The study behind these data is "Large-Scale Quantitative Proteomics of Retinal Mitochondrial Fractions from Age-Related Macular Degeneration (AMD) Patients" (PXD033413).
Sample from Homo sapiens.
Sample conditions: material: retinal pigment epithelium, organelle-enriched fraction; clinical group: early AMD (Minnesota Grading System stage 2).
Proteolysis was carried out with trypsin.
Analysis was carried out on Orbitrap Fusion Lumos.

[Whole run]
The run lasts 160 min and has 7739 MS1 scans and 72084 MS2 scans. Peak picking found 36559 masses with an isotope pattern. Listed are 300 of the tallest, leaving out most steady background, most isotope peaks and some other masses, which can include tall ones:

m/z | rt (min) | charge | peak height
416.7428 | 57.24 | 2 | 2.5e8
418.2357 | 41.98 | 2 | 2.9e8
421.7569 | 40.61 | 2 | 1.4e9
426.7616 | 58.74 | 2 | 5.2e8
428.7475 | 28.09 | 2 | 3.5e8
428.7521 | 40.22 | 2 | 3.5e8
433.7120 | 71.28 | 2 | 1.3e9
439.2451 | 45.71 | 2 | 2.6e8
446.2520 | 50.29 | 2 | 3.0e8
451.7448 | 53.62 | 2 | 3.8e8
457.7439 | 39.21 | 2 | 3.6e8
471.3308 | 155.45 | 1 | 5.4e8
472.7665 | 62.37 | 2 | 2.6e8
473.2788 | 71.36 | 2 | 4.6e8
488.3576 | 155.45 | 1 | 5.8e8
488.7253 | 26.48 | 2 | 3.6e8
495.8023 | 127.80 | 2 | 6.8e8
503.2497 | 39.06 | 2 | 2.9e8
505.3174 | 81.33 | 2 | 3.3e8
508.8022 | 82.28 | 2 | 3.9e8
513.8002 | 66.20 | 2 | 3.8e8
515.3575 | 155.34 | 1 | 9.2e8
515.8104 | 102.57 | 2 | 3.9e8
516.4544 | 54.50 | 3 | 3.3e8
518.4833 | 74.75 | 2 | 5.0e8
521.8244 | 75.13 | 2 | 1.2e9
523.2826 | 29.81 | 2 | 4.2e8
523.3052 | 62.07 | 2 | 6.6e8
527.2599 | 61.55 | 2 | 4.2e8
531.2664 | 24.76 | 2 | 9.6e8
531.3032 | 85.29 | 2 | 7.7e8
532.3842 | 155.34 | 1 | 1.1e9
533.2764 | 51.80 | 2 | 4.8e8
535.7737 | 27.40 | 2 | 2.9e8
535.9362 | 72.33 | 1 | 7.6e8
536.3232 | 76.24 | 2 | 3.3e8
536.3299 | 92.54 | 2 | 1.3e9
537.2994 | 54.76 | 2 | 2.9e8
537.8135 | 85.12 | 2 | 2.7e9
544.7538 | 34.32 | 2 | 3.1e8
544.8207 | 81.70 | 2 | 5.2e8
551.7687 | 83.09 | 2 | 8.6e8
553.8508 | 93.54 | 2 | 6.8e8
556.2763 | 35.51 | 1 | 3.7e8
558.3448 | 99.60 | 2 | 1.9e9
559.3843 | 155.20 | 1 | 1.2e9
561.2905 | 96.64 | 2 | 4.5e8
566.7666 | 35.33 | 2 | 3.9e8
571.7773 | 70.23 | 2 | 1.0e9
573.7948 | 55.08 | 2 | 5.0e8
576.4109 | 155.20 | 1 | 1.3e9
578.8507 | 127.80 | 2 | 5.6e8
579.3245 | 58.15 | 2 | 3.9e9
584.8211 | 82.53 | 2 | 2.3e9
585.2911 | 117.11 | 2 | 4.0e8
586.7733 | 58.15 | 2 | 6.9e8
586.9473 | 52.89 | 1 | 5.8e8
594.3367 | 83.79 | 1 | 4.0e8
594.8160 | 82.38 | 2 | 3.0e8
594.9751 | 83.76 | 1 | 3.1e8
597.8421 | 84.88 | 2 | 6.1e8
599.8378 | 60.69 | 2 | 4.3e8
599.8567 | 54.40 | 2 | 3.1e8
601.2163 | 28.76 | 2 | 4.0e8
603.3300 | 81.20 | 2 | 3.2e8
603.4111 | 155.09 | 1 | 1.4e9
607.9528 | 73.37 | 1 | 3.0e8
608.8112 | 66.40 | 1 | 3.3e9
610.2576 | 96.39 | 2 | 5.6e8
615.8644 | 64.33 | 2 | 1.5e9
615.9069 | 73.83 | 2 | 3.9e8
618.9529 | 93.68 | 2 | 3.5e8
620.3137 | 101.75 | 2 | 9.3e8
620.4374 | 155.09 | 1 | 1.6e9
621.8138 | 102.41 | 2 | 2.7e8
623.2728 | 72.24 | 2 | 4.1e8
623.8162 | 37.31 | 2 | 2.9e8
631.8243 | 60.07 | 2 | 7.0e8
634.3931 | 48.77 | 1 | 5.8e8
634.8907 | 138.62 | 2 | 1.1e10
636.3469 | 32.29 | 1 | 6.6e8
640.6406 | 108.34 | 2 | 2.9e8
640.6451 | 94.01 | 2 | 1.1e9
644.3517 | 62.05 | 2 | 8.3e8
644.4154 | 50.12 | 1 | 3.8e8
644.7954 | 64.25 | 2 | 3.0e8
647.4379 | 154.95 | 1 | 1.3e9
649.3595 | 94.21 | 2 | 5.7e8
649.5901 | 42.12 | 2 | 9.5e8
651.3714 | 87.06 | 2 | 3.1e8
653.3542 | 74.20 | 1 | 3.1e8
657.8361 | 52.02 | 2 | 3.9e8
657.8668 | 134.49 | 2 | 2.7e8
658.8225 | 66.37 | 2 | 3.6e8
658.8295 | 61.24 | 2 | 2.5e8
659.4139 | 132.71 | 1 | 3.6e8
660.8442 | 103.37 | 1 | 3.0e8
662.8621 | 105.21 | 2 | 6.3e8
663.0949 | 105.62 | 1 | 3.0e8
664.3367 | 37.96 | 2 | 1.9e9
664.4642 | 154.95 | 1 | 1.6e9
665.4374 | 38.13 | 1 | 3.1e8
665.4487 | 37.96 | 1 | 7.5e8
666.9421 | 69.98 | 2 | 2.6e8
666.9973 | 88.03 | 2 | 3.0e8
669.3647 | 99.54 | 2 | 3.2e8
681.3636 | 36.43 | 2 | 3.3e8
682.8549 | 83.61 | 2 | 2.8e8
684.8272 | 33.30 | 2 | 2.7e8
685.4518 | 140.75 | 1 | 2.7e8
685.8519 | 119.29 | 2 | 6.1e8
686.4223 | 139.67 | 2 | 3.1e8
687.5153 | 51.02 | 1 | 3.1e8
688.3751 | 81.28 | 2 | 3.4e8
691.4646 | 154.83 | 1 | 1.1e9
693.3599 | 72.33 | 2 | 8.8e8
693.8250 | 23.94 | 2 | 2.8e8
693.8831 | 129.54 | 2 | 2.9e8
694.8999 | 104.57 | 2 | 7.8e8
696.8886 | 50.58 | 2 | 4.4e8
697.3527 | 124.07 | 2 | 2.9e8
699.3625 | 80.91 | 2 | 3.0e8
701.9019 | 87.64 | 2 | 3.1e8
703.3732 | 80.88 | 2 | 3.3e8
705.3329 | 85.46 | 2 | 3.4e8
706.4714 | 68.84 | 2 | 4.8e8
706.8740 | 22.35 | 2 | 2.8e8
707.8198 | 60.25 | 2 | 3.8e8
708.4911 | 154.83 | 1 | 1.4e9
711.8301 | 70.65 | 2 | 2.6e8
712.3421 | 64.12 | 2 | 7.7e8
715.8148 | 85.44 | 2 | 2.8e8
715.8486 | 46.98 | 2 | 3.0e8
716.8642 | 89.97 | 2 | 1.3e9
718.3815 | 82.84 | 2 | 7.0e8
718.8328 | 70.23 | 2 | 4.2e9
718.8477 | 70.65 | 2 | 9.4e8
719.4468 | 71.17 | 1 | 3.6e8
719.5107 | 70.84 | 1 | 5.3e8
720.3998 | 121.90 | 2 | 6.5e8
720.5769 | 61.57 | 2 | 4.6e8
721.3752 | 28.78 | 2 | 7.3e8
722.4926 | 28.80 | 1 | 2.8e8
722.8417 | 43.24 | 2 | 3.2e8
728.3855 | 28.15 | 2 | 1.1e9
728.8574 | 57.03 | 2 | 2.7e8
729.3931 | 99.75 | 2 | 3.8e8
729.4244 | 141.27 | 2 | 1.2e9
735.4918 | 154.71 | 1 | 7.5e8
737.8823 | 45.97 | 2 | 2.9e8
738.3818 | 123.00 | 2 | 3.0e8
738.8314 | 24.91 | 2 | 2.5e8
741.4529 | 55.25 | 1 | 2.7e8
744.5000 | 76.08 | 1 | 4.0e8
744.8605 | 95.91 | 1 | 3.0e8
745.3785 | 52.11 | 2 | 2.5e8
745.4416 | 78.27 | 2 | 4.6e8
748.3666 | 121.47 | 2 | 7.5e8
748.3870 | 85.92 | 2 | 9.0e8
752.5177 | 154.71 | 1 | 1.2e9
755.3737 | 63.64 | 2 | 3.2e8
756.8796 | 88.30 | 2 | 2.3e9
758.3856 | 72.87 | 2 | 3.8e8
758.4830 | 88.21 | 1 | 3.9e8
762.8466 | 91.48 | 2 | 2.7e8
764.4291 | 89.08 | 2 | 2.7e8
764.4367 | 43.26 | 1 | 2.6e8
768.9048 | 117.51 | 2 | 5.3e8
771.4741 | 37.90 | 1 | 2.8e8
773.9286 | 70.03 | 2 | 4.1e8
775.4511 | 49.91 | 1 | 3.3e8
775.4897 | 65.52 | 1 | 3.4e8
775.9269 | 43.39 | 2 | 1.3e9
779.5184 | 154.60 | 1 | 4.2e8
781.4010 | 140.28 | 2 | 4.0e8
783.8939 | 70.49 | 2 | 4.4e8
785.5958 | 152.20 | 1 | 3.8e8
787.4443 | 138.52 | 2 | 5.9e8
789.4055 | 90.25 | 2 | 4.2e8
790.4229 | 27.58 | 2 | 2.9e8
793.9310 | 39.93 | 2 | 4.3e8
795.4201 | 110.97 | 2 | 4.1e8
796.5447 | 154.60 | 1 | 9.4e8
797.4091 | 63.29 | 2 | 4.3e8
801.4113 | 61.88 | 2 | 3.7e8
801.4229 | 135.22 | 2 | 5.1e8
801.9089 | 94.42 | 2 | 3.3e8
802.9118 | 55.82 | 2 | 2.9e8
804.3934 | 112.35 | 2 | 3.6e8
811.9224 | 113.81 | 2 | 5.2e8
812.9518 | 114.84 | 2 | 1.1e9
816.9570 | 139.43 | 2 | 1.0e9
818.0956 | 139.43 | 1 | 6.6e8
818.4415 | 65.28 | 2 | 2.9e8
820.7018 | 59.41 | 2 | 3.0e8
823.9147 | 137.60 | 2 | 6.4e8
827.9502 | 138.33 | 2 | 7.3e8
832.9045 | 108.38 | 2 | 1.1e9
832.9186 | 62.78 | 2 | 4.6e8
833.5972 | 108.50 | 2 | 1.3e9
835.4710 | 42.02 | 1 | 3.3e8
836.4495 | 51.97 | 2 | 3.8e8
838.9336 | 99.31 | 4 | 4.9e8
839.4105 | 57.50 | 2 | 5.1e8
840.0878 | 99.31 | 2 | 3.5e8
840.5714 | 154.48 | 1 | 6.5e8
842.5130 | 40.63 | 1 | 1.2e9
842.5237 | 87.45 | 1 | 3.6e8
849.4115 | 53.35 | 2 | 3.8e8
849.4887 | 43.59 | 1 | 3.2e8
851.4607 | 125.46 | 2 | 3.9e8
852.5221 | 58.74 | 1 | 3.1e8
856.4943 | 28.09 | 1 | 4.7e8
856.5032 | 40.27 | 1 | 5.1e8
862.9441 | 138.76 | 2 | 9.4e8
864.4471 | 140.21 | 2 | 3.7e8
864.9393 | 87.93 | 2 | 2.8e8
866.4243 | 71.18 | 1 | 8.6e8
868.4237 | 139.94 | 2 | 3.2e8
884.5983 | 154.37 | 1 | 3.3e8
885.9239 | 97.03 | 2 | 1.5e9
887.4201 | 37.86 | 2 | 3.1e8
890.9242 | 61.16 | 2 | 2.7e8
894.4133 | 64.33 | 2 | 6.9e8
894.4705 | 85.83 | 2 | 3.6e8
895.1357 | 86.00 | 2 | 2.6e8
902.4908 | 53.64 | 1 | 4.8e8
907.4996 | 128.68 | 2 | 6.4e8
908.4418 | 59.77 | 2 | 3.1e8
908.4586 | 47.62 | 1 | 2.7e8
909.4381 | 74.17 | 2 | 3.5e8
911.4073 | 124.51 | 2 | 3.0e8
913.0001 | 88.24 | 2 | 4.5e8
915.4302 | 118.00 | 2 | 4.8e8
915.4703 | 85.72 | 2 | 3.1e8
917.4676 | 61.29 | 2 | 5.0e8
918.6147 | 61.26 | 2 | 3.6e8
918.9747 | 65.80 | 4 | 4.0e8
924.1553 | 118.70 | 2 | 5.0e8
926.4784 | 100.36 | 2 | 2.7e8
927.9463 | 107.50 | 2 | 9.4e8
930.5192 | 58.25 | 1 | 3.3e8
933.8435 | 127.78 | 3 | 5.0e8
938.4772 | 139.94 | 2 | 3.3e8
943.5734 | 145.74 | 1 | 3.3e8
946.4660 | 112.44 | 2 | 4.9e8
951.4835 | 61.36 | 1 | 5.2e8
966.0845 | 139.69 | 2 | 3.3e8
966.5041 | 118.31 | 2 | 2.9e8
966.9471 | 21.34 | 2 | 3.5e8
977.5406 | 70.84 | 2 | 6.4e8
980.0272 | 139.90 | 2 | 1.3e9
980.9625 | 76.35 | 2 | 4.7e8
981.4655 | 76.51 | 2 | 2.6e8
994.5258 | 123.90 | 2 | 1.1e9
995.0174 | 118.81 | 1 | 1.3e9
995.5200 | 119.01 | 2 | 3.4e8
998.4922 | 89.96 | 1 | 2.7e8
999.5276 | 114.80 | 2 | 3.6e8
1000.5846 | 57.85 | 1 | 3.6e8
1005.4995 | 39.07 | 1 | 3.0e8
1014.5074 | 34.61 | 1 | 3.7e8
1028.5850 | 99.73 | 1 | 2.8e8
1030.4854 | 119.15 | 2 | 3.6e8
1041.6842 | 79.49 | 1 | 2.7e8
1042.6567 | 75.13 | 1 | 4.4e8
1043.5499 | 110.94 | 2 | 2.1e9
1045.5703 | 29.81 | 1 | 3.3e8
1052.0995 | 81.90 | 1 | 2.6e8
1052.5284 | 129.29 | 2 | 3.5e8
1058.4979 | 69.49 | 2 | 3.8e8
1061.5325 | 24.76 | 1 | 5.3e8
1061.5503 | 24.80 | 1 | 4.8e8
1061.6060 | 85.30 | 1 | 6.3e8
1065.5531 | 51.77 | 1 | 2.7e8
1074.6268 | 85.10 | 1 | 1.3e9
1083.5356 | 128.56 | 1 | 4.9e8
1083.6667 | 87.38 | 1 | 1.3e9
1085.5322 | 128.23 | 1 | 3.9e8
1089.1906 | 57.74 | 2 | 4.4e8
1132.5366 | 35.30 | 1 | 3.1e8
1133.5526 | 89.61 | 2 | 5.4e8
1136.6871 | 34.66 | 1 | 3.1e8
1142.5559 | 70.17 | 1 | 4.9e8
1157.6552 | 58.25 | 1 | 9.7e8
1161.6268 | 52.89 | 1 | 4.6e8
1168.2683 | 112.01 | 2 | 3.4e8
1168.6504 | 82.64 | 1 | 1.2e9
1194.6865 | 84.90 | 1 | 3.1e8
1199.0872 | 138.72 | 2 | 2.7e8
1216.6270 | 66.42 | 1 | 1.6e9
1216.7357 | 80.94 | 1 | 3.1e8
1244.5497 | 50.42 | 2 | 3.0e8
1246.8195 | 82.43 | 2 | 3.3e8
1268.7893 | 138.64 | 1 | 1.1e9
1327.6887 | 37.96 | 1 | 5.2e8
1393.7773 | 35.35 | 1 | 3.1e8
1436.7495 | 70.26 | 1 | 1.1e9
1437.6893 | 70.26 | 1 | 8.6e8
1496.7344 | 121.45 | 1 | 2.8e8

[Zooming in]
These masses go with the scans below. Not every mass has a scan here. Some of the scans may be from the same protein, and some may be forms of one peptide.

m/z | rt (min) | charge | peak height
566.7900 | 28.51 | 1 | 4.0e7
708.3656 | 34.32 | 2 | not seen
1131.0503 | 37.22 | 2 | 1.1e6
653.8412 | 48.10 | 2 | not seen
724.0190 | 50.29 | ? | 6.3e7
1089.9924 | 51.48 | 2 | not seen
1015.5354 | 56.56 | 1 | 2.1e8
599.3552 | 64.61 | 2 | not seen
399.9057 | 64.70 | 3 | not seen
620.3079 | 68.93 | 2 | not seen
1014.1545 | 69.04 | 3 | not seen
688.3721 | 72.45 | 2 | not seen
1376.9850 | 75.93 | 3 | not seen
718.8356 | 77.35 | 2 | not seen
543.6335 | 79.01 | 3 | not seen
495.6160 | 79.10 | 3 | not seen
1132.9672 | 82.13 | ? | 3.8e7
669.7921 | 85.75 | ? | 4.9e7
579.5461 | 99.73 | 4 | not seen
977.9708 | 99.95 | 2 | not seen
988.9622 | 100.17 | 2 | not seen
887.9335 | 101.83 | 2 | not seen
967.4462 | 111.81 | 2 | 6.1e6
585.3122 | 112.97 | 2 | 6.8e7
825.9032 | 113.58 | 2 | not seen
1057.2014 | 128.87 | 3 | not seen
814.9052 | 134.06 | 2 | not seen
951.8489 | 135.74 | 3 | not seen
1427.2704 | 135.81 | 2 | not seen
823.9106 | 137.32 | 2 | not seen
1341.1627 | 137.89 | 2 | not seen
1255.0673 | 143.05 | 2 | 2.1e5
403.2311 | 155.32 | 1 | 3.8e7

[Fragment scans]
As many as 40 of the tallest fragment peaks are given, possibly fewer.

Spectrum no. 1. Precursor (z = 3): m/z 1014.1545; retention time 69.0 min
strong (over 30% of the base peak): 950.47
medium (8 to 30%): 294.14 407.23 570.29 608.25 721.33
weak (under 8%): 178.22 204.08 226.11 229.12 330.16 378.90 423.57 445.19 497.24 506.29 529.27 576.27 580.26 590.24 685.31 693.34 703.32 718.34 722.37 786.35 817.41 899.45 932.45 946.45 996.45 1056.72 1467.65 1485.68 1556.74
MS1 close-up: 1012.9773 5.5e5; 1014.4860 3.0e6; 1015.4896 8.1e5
Call: RVSGEPQQSGDGSLSPQAEAIEVAAGESAGR (low, 60%)
What each peak is: 226.11 [internal PQ], 229.12 [internal EV], 529.27 [b5], 576.27 [y6], 718.34 [y8], 817.41 [y9], 946.45 [y10], 950.47 [y20(2+)], 1467.65 [b15-H2O], 1485.68 [b15]

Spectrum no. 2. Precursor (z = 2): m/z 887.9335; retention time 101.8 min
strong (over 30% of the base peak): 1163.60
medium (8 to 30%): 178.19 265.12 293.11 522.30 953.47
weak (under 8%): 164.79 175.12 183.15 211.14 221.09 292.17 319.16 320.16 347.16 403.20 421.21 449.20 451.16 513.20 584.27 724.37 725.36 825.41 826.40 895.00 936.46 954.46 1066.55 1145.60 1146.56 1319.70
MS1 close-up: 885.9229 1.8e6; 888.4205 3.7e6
Call: YEYGVPLQTSDSFLR (very high, 99%)
What each peak is: 175.12 [y1], 183.15 [internal PL-CO], 211.14 [internal PL], 221.09 [internal YG], 265.12 [a2], 293.11 [b2], 320.16 [internal YGV], 449.20 [internal EYGV], 513.20 [b4], 522.30 [y4], 724.37 [y6], 825.41 [y7], 953.47 [y8], 1066.55 [y9], 1145.60 [y10-H2O], 1146.56 [y10-NH3], 1163.60 [y10], 1319.70 [y12]

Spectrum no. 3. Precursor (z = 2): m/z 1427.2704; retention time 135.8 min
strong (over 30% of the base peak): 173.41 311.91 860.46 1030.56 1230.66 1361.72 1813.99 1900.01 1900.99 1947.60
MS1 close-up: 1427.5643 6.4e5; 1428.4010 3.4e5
Call: EVILSGGAINSPQLLMLSGIGNADDLKK (low, 60%)
What each peak is: 860.46 [y8], 1030.56 [y10], 1230.66 [y12], 1361.72 [y13], 1900.01 [y18]

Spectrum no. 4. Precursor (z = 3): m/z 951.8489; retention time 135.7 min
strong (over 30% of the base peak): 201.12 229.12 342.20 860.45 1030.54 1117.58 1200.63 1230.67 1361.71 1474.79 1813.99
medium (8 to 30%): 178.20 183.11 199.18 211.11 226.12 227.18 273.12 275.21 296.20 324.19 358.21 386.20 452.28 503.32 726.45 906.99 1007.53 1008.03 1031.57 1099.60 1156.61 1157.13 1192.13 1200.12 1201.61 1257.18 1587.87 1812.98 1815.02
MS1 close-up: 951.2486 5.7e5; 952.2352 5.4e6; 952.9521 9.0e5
Call: EVILSGGAINSPQLLMLSGIGNADDLKK (very high, 99%)
What each peak is: 199.18 [internal IL-CO], 201.12 [a2], 211.11 [b2-H2O], 226.12 [internal PQ], 227.18 [internal IL], 229.12 [b2], 273.12 [internal SGGA], 275.21 [y2], 324.19 [b3-H2O], 342.20 [b3], 386.20 [internal AINS], 452.28 [internal PQLL], 503.32 [y4], 860.45 [y8], 906.99 [y17(2+)], 1007.53 [y19(2+)], 1008.03 [y19(2+) M+1], 1030.54 [y10], 1099.60 [y21(2+)], 1117.58 [y11], 1156.61 [y23(2+)], 1200.12 [y24(2+)], 1200.63 [y24(2+) M+1], 1230.67 [y12], 1361.71 [y13], 1474.79 [y14], 1587.87 [y15], 1812.98 [y17], 1813.99 [y17 M+1]

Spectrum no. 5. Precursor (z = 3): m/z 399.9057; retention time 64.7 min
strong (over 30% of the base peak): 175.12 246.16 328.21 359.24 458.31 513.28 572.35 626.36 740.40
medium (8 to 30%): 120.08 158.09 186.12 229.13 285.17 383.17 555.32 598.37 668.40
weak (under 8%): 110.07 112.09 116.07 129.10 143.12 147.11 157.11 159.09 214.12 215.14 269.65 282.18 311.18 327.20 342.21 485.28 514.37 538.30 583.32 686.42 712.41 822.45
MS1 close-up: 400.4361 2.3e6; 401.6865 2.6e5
Call: RQDLLNVLAR (very high, 99%)
What each peak is: 112.09 [Imm-R-NH3], 157.11 [y1-H2O], 158.09 [y1-NH3], 175.12 [y1], 186.12 [internal NV-CO], 214.12 [internal NV], 229.13 [y2-NH3], 246.16 [y2], 285.17 [b2], 327.20 [internal LNV], 342.21 [y3-NH3], 359.24 [y3], 383.17 [b3-NH3], 458.31 [y4], 485.28 [a4], 513.28 [b4], 555.32 [y5-NH3], 572.35 [y5], 598.37 [a5], 626.36 [b5], 668.40 [y6-NH3], 712.41 [a6], 740.40 [b6], 822.45 [b7-NH3]

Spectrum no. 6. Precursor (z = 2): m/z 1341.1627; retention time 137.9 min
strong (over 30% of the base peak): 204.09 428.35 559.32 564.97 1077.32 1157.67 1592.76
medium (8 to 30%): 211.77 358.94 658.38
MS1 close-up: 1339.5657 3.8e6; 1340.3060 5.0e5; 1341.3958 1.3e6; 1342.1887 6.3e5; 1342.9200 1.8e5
Call: FPSSLTSSLC[Carbamidomethyl]TDNNPAAFLVNQAVK (low, 60%)
What each peak is: 559.32 [y5], 658.38 [y6], 1157.67 [y11]

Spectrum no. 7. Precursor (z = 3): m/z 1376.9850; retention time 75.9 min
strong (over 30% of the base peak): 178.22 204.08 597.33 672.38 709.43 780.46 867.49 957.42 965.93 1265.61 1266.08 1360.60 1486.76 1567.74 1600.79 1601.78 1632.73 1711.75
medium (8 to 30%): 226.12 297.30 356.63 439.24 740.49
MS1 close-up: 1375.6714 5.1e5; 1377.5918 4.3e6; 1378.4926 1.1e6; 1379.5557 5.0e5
Call: KAAPEVLASPEQYTDPSSSAVSTTGSGDTEQTYTFHGALK (low, 60%)
What each peak is: 709.43 [b7], 780.46 [b8], 867.49 [b9], 1567.74 [y14], 1600.79 [b15], 1601.78 [b15 M+1]

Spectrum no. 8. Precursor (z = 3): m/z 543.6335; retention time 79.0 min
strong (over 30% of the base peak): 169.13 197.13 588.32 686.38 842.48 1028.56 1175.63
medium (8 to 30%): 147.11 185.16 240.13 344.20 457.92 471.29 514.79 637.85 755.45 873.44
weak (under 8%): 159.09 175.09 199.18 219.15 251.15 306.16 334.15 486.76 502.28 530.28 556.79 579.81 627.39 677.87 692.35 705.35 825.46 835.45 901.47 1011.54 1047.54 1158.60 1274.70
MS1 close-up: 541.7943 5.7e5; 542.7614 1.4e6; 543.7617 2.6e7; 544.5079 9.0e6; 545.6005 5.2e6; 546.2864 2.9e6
Call: GSIPVFWSQRPNLK (very high, 99%)
What each peak is: 147.11 [y1], 159.09 [Imm-W], 169.13 [internal PV-CO], 197.13 [internal PV], 240.13 [b3-H2O], 306.16 [internal FW-CO], 334.15 [internal FW], 344.20 [internal PVF], 457.92 [y11(3+)], 471.29 [y4], 514.79 [y8(2+)], 530.28 [internal PVFW], 579.81 [b10(2+)], 588.32 [y9(2+)], 627.39 [y5], 637.85 [y10(2+)], 677.87 [y11-NH3(2+)], 686.38 [y11(2+)], 755.45 [y6], 825.46 [y7-NH3], 842.48 [y7], 1011.54 [y8-NH3], 1028.56 [y8], 1158.60 [b10], 1175.63 [y9], 1274.70 [y10]

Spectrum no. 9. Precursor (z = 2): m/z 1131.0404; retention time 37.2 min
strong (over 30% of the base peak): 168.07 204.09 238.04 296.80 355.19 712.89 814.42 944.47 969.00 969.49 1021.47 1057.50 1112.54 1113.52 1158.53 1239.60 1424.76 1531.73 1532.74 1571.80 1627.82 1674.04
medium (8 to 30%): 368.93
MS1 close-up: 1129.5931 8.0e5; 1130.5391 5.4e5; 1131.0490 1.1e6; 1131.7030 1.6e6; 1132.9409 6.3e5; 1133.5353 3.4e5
Call: SEGTPEKPLYHPC[Carbamidomethyl]VC[Carbamidomethyl]TGSIK via the M+1 peak (low, 60%)
What each peak is: 355.19 [internal PEK], 1021.47 [y9], 1158.53 [y10], 1239.60 [b11], 1531.73 [y13], 1532.74 [y13 M+1]

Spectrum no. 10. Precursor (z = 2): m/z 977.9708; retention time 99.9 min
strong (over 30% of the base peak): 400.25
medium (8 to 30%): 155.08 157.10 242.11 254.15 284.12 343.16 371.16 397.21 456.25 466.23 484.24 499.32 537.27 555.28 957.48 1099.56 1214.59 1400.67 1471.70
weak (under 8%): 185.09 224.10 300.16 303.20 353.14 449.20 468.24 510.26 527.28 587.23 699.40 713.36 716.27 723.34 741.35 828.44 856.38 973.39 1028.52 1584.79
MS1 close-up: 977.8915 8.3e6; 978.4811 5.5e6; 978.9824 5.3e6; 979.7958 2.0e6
Call: SPGELAWDAAEEAEVPGVK (very high, 99%)
What each peak is: 155.08 [internal PG], 157.10 [a2], 185.09 [b2], 224.10 [b3-H2O], 242.11 [b3], 254.15 [internal VPG], 284.12 [internal PGE], 300.16 [internal GEL], 303.20 [y3], 343.16 [a4], 353.14 [b4-H2O], 371.16 [b4], 397.21 [internal PGEL], 400.25 [y4], 456.25 [a5], 466.23 [b5-H2O], 468.24 [internal PGELA], 484.24 [b5], 499.32 [y5], 527.28 [a6], 537.27 [b6-H2O], 555.28 [b6], 699.40 [y7], 713.36 [a7], 723.34 [b7-H2O], 741.35 [b7], 828.44 [y8], 856.38 [b8], 957.48 [y9], 1028.52 [y10], 1099.56 [y11], 1214.59 [y12], 1400.67 [y13], 1471.70 [y14], 1584.79 [y15]

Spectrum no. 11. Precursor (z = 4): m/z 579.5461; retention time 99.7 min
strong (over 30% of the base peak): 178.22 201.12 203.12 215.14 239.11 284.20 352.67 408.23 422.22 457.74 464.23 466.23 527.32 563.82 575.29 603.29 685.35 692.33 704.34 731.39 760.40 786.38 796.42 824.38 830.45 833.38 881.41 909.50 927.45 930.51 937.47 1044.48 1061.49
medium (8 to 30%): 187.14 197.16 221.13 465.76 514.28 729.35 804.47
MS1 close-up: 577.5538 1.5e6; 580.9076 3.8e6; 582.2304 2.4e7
Call: KLTFDTHALVQDLETHGFDK (very high, 99%)
What each peak is: 284.20 [internal ALV], 352.67 [y6(2+)], 422.22 [b7(2+)], 457.74 [b8(2+)], 466.23 [y4], 514.28 [b9(2+)], 563.82 [b10(2+)], 575.29 [p-NH3(4+)], 603.29 [y5], 685.35 [b12(2+)], 704.34 [y6], 833.38 [y7], 1044.48 [y9-NH3], 1061.49 [y9]

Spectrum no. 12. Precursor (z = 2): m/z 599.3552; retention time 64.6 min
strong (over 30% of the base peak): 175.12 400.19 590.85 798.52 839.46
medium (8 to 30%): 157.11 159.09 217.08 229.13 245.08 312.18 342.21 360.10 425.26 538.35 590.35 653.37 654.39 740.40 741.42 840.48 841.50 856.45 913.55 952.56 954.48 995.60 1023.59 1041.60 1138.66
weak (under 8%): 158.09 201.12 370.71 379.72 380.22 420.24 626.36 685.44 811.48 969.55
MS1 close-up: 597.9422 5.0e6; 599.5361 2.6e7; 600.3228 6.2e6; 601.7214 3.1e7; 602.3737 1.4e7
The same neutral mass as scan 5, at another charge and at about the same time. The peaks in common include that scan's b5, b6 and y1.
Call: RQDLLNVLAR (very high, 99%)
What each peak is: 157.11 [y1-H2O], 158.09 [y1-NH3], 175.12 [y1], 229.13 [y2-NH3], 342.21 [y3-NH3], 370.71 [b6(2+)], 400.19 [b3], 420.24 [b7(2+)], 590.35 [p-H2O(2+)], 590.85 [p-NH3(2+)], 626.36 [b5], 685.44 [y6], 740.40 [b6], 798.52 [y7], 811.48 [a7], 839.46 [b7], 913.55 [y8], 952.56 [b8], 995.60 [a9], 1023.59 [b9], 1041.60 [y9]

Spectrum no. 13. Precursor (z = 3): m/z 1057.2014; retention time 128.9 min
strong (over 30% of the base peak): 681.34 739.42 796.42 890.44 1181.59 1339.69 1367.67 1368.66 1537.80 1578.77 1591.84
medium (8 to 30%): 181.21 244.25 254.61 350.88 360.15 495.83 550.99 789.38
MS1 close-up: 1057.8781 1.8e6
Call: RVLPC[Carbamidomethyl]IPSEEWPNPPTLQEAGLSHTEVL (low, 60%)
What each peak is: 739.42 [b6], 796.42 [y15(2+)], 1181.59 [b10], 1339.69 [a11], 1367.67 [b11], 1578.77 [b13], 1591.84 [y15]

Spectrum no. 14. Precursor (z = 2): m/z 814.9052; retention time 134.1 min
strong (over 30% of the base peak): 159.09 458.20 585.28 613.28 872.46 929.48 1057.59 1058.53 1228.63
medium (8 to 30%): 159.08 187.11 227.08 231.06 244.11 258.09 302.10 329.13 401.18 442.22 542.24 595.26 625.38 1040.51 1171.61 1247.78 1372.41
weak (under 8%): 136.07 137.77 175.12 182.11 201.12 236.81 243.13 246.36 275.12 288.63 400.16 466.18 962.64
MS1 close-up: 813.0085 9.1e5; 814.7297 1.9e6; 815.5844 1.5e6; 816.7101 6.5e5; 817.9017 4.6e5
Call: DVWGIEGPID[Dehydrated]AAFTR (very low, 20%); or DVWGIEGPIDAAFT[Dehydrated]R (very low, 15%)
The fragments leave the site open.
What each peak is under the best match: 159.09 [Imm-W], 175.12 [y1], 187.11 [a2], 243.13 [internal IE], 244.11 [internal WG], 401.18 [b3], 458.20 [b4], 872.46 [y8], 929.48 [y9], 1040.51 [y10-H2O], 1058.53 [y10], 1171.61 [y11], 1228.63 [y12]

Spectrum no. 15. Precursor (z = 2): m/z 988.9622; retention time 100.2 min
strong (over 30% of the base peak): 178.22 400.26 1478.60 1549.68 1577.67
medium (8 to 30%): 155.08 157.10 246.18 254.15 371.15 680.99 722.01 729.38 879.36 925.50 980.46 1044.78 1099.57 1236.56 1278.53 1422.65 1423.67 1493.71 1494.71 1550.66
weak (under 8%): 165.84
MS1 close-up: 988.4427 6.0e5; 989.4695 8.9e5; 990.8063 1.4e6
Relative to scan 10, the neutral mass is about 21.98 Da heavier. Recurring here: that scan's b4, y4 and y11. Shifted by that mass: scan 10's y12 to 1236.56, y13 to 1422.65, y14 to 1493.71.
Call: SPGELAWDAAEEAEVPGVK with a sodium ion in place of a proton (+21.982 Da) (unlocalised) (high, 90%)
What each peak is: 155.08 [internal PG], 157.10 [a2], 246.18 [y2], 254.15 [internal VPG], 371.15 [b4], 400.26 [y4], 980.46 [p-NH3(2+)], 1099.57 [y11], 1236.56 [y12], 1278.53 [b12], 1422.65 [y13], 1478.60 [b14], 1493.71 [y14], 1494.71 [y14 M+1], 1549.68 [a15], 1577.67 [b15]

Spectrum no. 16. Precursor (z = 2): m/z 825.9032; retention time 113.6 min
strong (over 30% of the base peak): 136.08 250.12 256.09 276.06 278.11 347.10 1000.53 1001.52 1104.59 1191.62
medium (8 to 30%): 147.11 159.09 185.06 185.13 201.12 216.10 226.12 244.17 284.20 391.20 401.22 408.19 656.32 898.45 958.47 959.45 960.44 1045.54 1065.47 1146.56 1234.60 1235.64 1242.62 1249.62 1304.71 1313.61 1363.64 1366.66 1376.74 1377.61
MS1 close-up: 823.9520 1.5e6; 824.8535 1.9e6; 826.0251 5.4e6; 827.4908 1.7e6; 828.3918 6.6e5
Call: DC[Carbamidomethyl]ALSPDELKDLFK (high, 90%)
What each peak is: 147.11 [y1], 276.06 [b2], 347.10 [b3], 1104.59 [y9], 1191.62 [y10], 1304.71 [y11]

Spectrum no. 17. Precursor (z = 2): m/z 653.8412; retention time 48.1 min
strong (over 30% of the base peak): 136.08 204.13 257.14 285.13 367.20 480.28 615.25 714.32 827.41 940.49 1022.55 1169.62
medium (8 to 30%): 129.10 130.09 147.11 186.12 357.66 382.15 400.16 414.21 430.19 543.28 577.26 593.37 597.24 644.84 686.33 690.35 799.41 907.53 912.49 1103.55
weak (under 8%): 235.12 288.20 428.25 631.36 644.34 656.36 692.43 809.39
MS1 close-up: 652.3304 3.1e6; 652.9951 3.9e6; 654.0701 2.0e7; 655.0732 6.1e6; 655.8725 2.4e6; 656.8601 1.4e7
Call: HFDSQVIIYGK (very high, 99%)
What each peak is: 129.10 [y1-H2O], 130.09 [y1-NH3], 136.08 [Imm-Y], 147.11 [y1], 186.12 [y2-H2O], 204.13 [y2], 257.14 [a2], 285.13 [b2], 357.66 [b6(2+)], 367.20 [y3], 382.15 [b3-H2O], 400.16 [b3], 414.21 [b7(2+)], 428.25 [internal SQVI], 430.19 [internal DSQV], 480.28 [y4], 543.28 [b9-H2O(2+)], 593.37 [y5], 597.24 [b5-H2O], 615.25 [b5], 644.84 [p-H2O(2+)], 686.33 [a6], 692.43 [y6], 714.32 [b6], 799.41 [a7], 809.39 [b7-H2O], 827.41 [b7], 907.53 [y8], 912.49 [a8], 940.49 [b8], 1022.55 [y9], 1103.55 [b9], 1169.62 [y10]

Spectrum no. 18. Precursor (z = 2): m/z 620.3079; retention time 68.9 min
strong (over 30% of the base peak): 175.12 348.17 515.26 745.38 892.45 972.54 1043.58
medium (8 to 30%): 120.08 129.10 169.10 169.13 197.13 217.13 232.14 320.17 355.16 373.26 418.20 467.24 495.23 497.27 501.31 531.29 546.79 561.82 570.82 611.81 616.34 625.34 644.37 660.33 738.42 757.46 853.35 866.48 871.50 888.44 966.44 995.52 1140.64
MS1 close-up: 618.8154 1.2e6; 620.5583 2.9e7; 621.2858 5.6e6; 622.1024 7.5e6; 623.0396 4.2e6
Call: [Gln->pyro-Glu]-QVHFEDNLVR (very high, 99%)
What each peak is: 120.08 [Imm-F], 175.12 [y1], 320.17 [a3], 348.17 [b3], 467.24 [a4], 495.23 [b4], 501.31 [y4], 515.26 [y8(2+)], 616.34 [y5], 745.38 [y6], 853.35 [b7], 892.45 [y7]
Probably co-isolated: VPATNLILGEGR (2+, m/z 620.35): 197.13 [b2], 232.14 [y2], 418.20 [y4], 531.29 [y5], 644.37 [y6], 757.46 [y7], 871.50 [y8], 972.54 [y9], 1043.58 [y10], 1140.64 [y11]

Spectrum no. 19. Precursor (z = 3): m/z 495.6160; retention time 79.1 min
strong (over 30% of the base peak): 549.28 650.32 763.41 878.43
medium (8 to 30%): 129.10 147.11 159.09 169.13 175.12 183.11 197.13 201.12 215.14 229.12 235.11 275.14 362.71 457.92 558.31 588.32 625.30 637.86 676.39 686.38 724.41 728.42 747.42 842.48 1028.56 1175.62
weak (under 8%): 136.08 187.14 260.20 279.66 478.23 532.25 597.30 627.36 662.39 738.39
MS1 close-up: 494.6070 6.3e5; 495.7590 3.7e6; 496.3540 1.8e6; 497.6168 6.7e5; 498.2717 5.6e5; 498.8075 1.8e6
Relative to scan 8, the neutral mass is about 144.05 Da lighter. The peaks in common include that scan's y1, y7, y8, y9, y9(2+), y10(2+), y11(2+) and y11(3+).
Call: IPVFWSQRPNLK (very high, 99%)
What each peak is: 129.10 [y1-H2O], 147.11 [y1], 159.09 [Imm-W], 260.20 [y2], 457.92 [y11(3+)], 588.32 [y9(2+)], 637.86 [y10(2+)], 686.38 [y11(2+)], 842.48 [y7], 1028.56 [y8], 1175.62 [y9]

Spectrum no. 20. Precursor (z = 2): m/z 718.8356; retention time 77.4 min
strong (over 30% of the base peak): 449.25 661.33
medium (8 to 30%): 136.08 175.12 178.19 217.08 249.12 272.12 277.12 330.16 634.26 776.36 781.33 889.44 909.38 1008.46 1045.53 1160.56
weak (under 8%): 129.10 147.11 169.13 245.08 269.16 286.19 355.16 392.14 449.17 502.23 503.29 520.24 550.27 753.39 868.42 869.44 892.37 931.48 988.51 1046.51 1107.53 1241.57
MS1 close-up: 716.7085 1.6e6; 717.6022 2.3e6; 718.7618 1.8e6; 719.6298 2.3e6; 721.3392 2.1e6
Call: FEDGVLDPDYPR[Methyl] (moderate, 65%)
What each peak is: 136.08 [Imm-Y], 217.08 [internal ED-CO], 245.08 [internal ED], 249.12 [a2], 269.16 [y2-NH3], 272.12 [internal DGV], 277.12 [b2], 286.19 [y2], 392.14 [b3], 449.17 [b4], 449.25 [y3], 889.44 [y7], 988.51 [y8], 1045.53 [y9], 1160.56 [y10]

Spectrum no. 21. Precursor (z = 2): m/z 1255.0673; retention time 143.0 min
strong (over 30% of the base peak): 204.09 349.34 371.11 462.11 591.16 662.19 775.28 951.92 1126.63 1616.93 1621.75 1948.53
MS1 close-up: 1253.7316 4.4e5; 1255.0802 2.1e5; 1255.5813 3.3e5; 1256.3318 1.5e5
Call: C[Pyro-carbamidomethyl]SC[Carbamidomethyl]AEALLSGFEVIDGSQVSSGPR (low, 40%)
What each peak is: 462.11 [b4], 591.16 [b5], 662.19 [b6], 775.28 [b7], 1621.75 [y16]

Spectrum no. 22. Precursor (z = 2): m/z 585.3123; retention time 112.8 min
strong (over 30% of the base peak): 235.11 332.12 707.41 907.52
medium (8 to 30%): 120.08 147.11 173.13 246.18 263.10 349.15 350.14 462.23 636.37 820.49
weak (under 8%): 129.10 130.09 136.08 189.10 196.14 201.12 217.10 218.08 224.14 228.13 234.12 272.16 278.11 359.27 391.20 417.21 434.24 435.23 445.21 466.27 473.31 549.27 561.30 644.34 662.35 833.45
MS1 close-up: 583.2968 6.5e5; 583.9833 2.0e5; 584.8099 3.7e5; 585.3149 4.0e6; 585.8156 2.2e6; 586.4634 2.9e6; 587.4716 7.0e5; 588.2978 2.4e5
Call: FDSQVIIYGK (very low, 35%)
What each peak is: 120.08 [Imm-F], 129.10 [y1-H2O], 130.09 [y1-NH3], 136.08 [Imm-Y], 147.11 [y1], 228.13 [internal QV], 235.11 [a2], 263.10 [b2], 332.12 [b3-H2O], 350.14 [b3], 820.49 [y7], 907.52 [y8]

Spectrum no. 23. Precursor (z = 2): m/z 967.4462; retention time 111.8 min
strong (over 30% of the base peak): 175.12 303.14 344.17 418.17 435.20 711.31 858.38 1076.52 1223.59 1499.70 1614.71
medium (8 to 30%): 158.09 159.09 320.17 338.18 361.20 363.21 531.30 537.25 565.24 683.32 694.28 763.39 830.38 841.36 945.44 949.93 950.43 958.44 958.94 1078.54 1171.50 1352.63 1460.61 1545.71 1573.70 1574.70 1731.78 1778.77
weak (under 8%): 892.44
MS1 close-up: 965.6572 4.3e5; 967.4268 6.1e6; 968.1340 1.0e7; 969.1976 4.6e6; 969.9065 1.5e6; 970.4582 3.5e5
Call: YRDFEFPSEMTGIWR (very high, 99%)
What each peak is: 158.09 [y1-NH3], 159.09 [Imm-W], 175.12 [y1], 303.14 [b2-NH3], 320.17 [b2], 344.17 [y2-NH3], 361.20 [y2], 418.17 [b3-NH3], 435.20 [b3], 531.30 [y4], 565.24 [b4-NH3], 683.32 [a5], 694.28 [b5-NH3], 711.31 [b5], 763.39 [y6], 830.38 [a6], 841.36 [b6-NH3], 858.38 [b6], 892.44 [y7], 958.44 [p-H2O(2+)], 958.94 [p-H2O(2+) M+1], 1076.52 [y9], 1171.50 [b9], 1223.59 [y10], 1352.63 [y11], 1460.61 [b12], 1499.70 [y12], 1545.71 [a13], 1573.70 [b13], 1574.70 [b13 M+1], 1614.71 [y13]

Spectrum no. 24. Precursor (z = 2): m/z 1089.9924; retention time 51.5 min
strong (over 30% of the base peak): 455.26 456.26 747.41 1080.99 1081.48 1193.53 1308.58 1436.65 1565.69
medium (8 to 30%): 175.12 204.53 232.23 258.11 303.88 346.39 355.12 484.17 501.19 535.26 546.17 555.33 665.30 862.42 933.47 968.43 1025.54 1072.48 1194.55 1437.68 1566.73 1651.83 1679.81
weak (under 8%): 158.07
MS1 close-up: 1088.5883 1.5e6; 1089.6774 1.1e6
Call: QDQELEKDMEADQTTLER (very high, 99%)
What each peak is: 175.12 [y1], 258.11 [internal QE], 355.12 [b3-NH3], 484.17 [b4-NH3], 501.19 [b4], 747.41 [y6], 862.42 [y7], 933.47 [y8], 968.43 [y16(2+)], 1080.99 [p-H2O(2+)], 1081.48 [p-NH3(2+)], 1193.53 [y10], 1308.58 [y11], 1436.65 [y12], 1565.69 [y13]

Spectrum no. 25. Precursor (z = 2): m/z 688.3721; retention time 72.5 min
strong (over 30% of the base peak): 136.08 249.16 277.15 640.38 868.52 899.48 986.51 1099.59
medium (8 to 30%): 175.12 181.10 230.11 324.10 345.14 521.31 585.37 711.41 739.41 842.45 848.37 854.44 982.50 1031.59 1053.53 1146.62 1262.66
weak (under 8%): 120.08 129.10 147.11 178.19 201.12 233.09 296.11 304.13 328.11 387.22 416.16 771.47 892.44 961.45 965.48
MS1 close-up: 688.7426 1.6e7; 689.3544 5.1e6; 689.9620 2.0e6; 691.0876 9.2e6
Call: IYISGMAPRPSLA (very high, 99%)
What each peak is: 136.08 [Imm-Y], 201.12 [internal IS], 249.16 [a2], 277.15 [b2], 387.22 [y4], 640.38 [y6], 711.41 [y7], 842.45 [y8], 899.48 [y9], 986.51 [y10], 1099.59 [y11], 1262.66 [y12]

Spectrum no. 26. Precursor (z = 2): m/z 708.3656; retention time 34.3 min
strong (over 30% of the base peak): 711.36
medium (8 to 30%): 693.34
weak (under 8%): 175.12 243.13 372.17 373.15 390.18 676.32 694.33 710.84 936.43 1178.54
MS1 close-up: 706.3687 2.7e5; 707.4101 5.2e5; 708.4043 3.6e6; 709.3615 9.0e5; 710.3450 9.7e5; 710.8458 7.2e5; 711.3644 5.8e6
Call: none found

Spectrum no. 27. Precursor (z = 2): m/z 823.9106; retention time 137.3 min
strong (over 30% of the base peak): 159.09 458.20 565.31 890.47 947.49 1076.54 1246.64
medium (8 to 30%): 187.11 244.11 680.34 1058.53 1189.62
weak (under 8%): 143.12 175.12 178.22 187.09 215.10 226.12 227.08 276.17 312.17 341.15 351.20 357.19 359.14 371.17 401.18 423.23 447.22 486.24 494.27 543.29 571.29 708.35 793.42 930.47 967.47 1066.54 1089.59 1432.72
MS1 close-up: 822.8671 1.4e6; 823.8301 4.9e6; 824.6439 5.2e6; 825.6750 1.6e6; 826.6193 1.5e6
Call: DVWGIEGPIDAAFTR (very high, 99%)
What each peak is: 159.09 [Imm-W], 175.12 [y1], 187.11 [a2], 215.10 [b2], 244.11 [internal WG], 276.17 [y2], 357.19 [internal WGI], 401.18 [b3], 423.23 [y3], 458.20 [b4], 486.24 [internal WGIE], 494.27 [y4], 543.29 [a5], 565.31 [y5], 571.29 [b5], 680.34 [y6], 708.35 [y13-NH3(2+)], 793.42 [y7], 890.47 [y8], 930.47 [y9-NH3], 947.49 [y9], 1058.53 [y10-H2O], 1076.54 [y10], 1189.62 [y11], 1246.64 [y12], 1432.72 [y13]

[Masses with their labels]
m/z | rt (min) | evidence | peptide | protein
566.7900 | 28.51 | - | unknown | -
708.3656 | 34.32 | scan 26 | unknown | -
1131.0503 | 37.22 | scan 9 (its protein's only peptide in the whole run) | SEGTPEKPLYHPC[Carbamidomethyl]VC[Carbamidomethyl]TGSIK via the M+1 peak (uncertain) | MARCHF6, if the peptide is right (rests on one peptide)
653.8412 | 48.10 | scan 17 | HFDSQVIIYGK | SACM1L
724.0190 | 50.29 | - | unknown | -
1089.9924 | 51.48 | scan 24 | QDQELEKDMEADQTTLER | ABCC9
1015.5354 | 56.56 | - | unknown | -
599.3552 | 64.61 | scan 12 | RQDLLNVLAR | CCDC47
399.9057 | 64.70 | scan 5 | RQDLLNVLAR | CCDC47
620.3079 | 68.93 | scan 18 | [Gln->pyro-Glu]-QVHFEDNLVR | TMEM72
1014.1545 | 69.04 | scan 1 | RVSGEPQQSGDGSLSPQAEAIEVAAGESAGR (uncertain) | CLIC6, if the peptide is right
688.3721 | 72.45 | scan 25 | IYISGMAPRPSLA | VTN
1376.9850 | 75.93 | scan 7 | KAAPEVLASPEQYTDPSSSAVSTTGSGDTEQTYTFHGALK (uncertain) | TMEM72, if the peptide is right
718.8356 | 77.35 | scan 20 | FEDGVLDPDYPR[Methyl] (uncertain) | VTN, if the peptide is right
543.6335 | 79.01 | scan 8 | GSIPVFWSQRPNLK | SACM1L
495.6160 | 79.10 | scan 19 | IPVFWSQRPNLK | SACM1L
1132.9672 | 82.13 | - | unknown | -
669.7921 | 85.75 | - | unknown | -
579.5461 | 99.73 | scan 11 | KLTFDTHALVQDLETHGFDK | CCDC90B
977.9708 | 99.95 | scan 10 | SPGELAWDAAEEAEVPGVK | CLIC6
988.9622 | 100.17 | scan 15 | SPGELAWDAAEEAEVPGVK with a sodium ion in place of a proton (+21.982 Da) (unlocalised) | CLIC6
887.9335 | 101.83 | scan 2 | YEYGVPLQTSDSFLR | TCTN1
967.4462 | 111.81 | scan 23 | YRDFEFPSEMTGIWR | CLIC6
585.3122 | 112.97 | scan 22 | FDSQVIIYGK (only a guess) | SACM1L, if the peptide is right
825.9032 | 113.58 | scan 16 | DC[Carbamidomethyl]ALSPDELKDLFK | RHOT1
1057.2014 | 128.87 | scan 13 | RVLPC[Carbamidomethyl]IPSEEWPNPPTLQEAGLSHTEVL (uncertain) | FAF2, if the peptide is right
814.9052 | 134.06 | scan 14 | DVWGIEGPID[Dehydrated]AAFTR (only a guess) | VTN, if the peptide is right
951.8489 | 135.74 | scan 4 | EVILSGGAINSPQLLMLSGIGNADDLKK | CHDH
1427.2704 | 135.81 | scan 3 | EVILSGGAINSPQLLMLSGIGNADDLKK (uncertain) | CHDH, if the peptide is right
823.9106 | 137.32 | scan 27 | DVWGIEGPIDAAFTR | VTN
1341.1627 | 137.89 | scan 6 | FPSSLTSSLC[Carbamidomethyl]TDNNPAAFLVNQAVK (uncertain) | TCTN1, if the peptide is right
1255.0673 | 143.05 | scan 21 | C[Pyro-carbamidomethyl]SC[Carbamidomethyl]AEALLSGFEVIDGSQVSSGPR (only a guess) | ADCY9, if the peptide is right
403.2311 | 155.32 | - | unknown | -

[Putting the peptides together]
- Scans 8, 17 and 19: 3 peptides of Phosphatidylinositol-3-phosphatase SAC1 (SACM1L, Q9NTJ5). These scans cover residues 258-271 and 291-301 of its 587 residues. Scan 22 may belong here too.
- Scans 10, 15 and 23: 2 peptides of Chloride intracellular channel protein 6 (CLIC6, Q96NY7). These scans cover residues 322-340 and 657-671 of its 704 residues. Scan 1 may belong here too.
- Scans 25 and 27: 2 peptides of Vitronectin (VTN, P04004). These scans cover residues 198-212 and 354-366 of its 478 residues. Scans 14 and 20 may belong here too.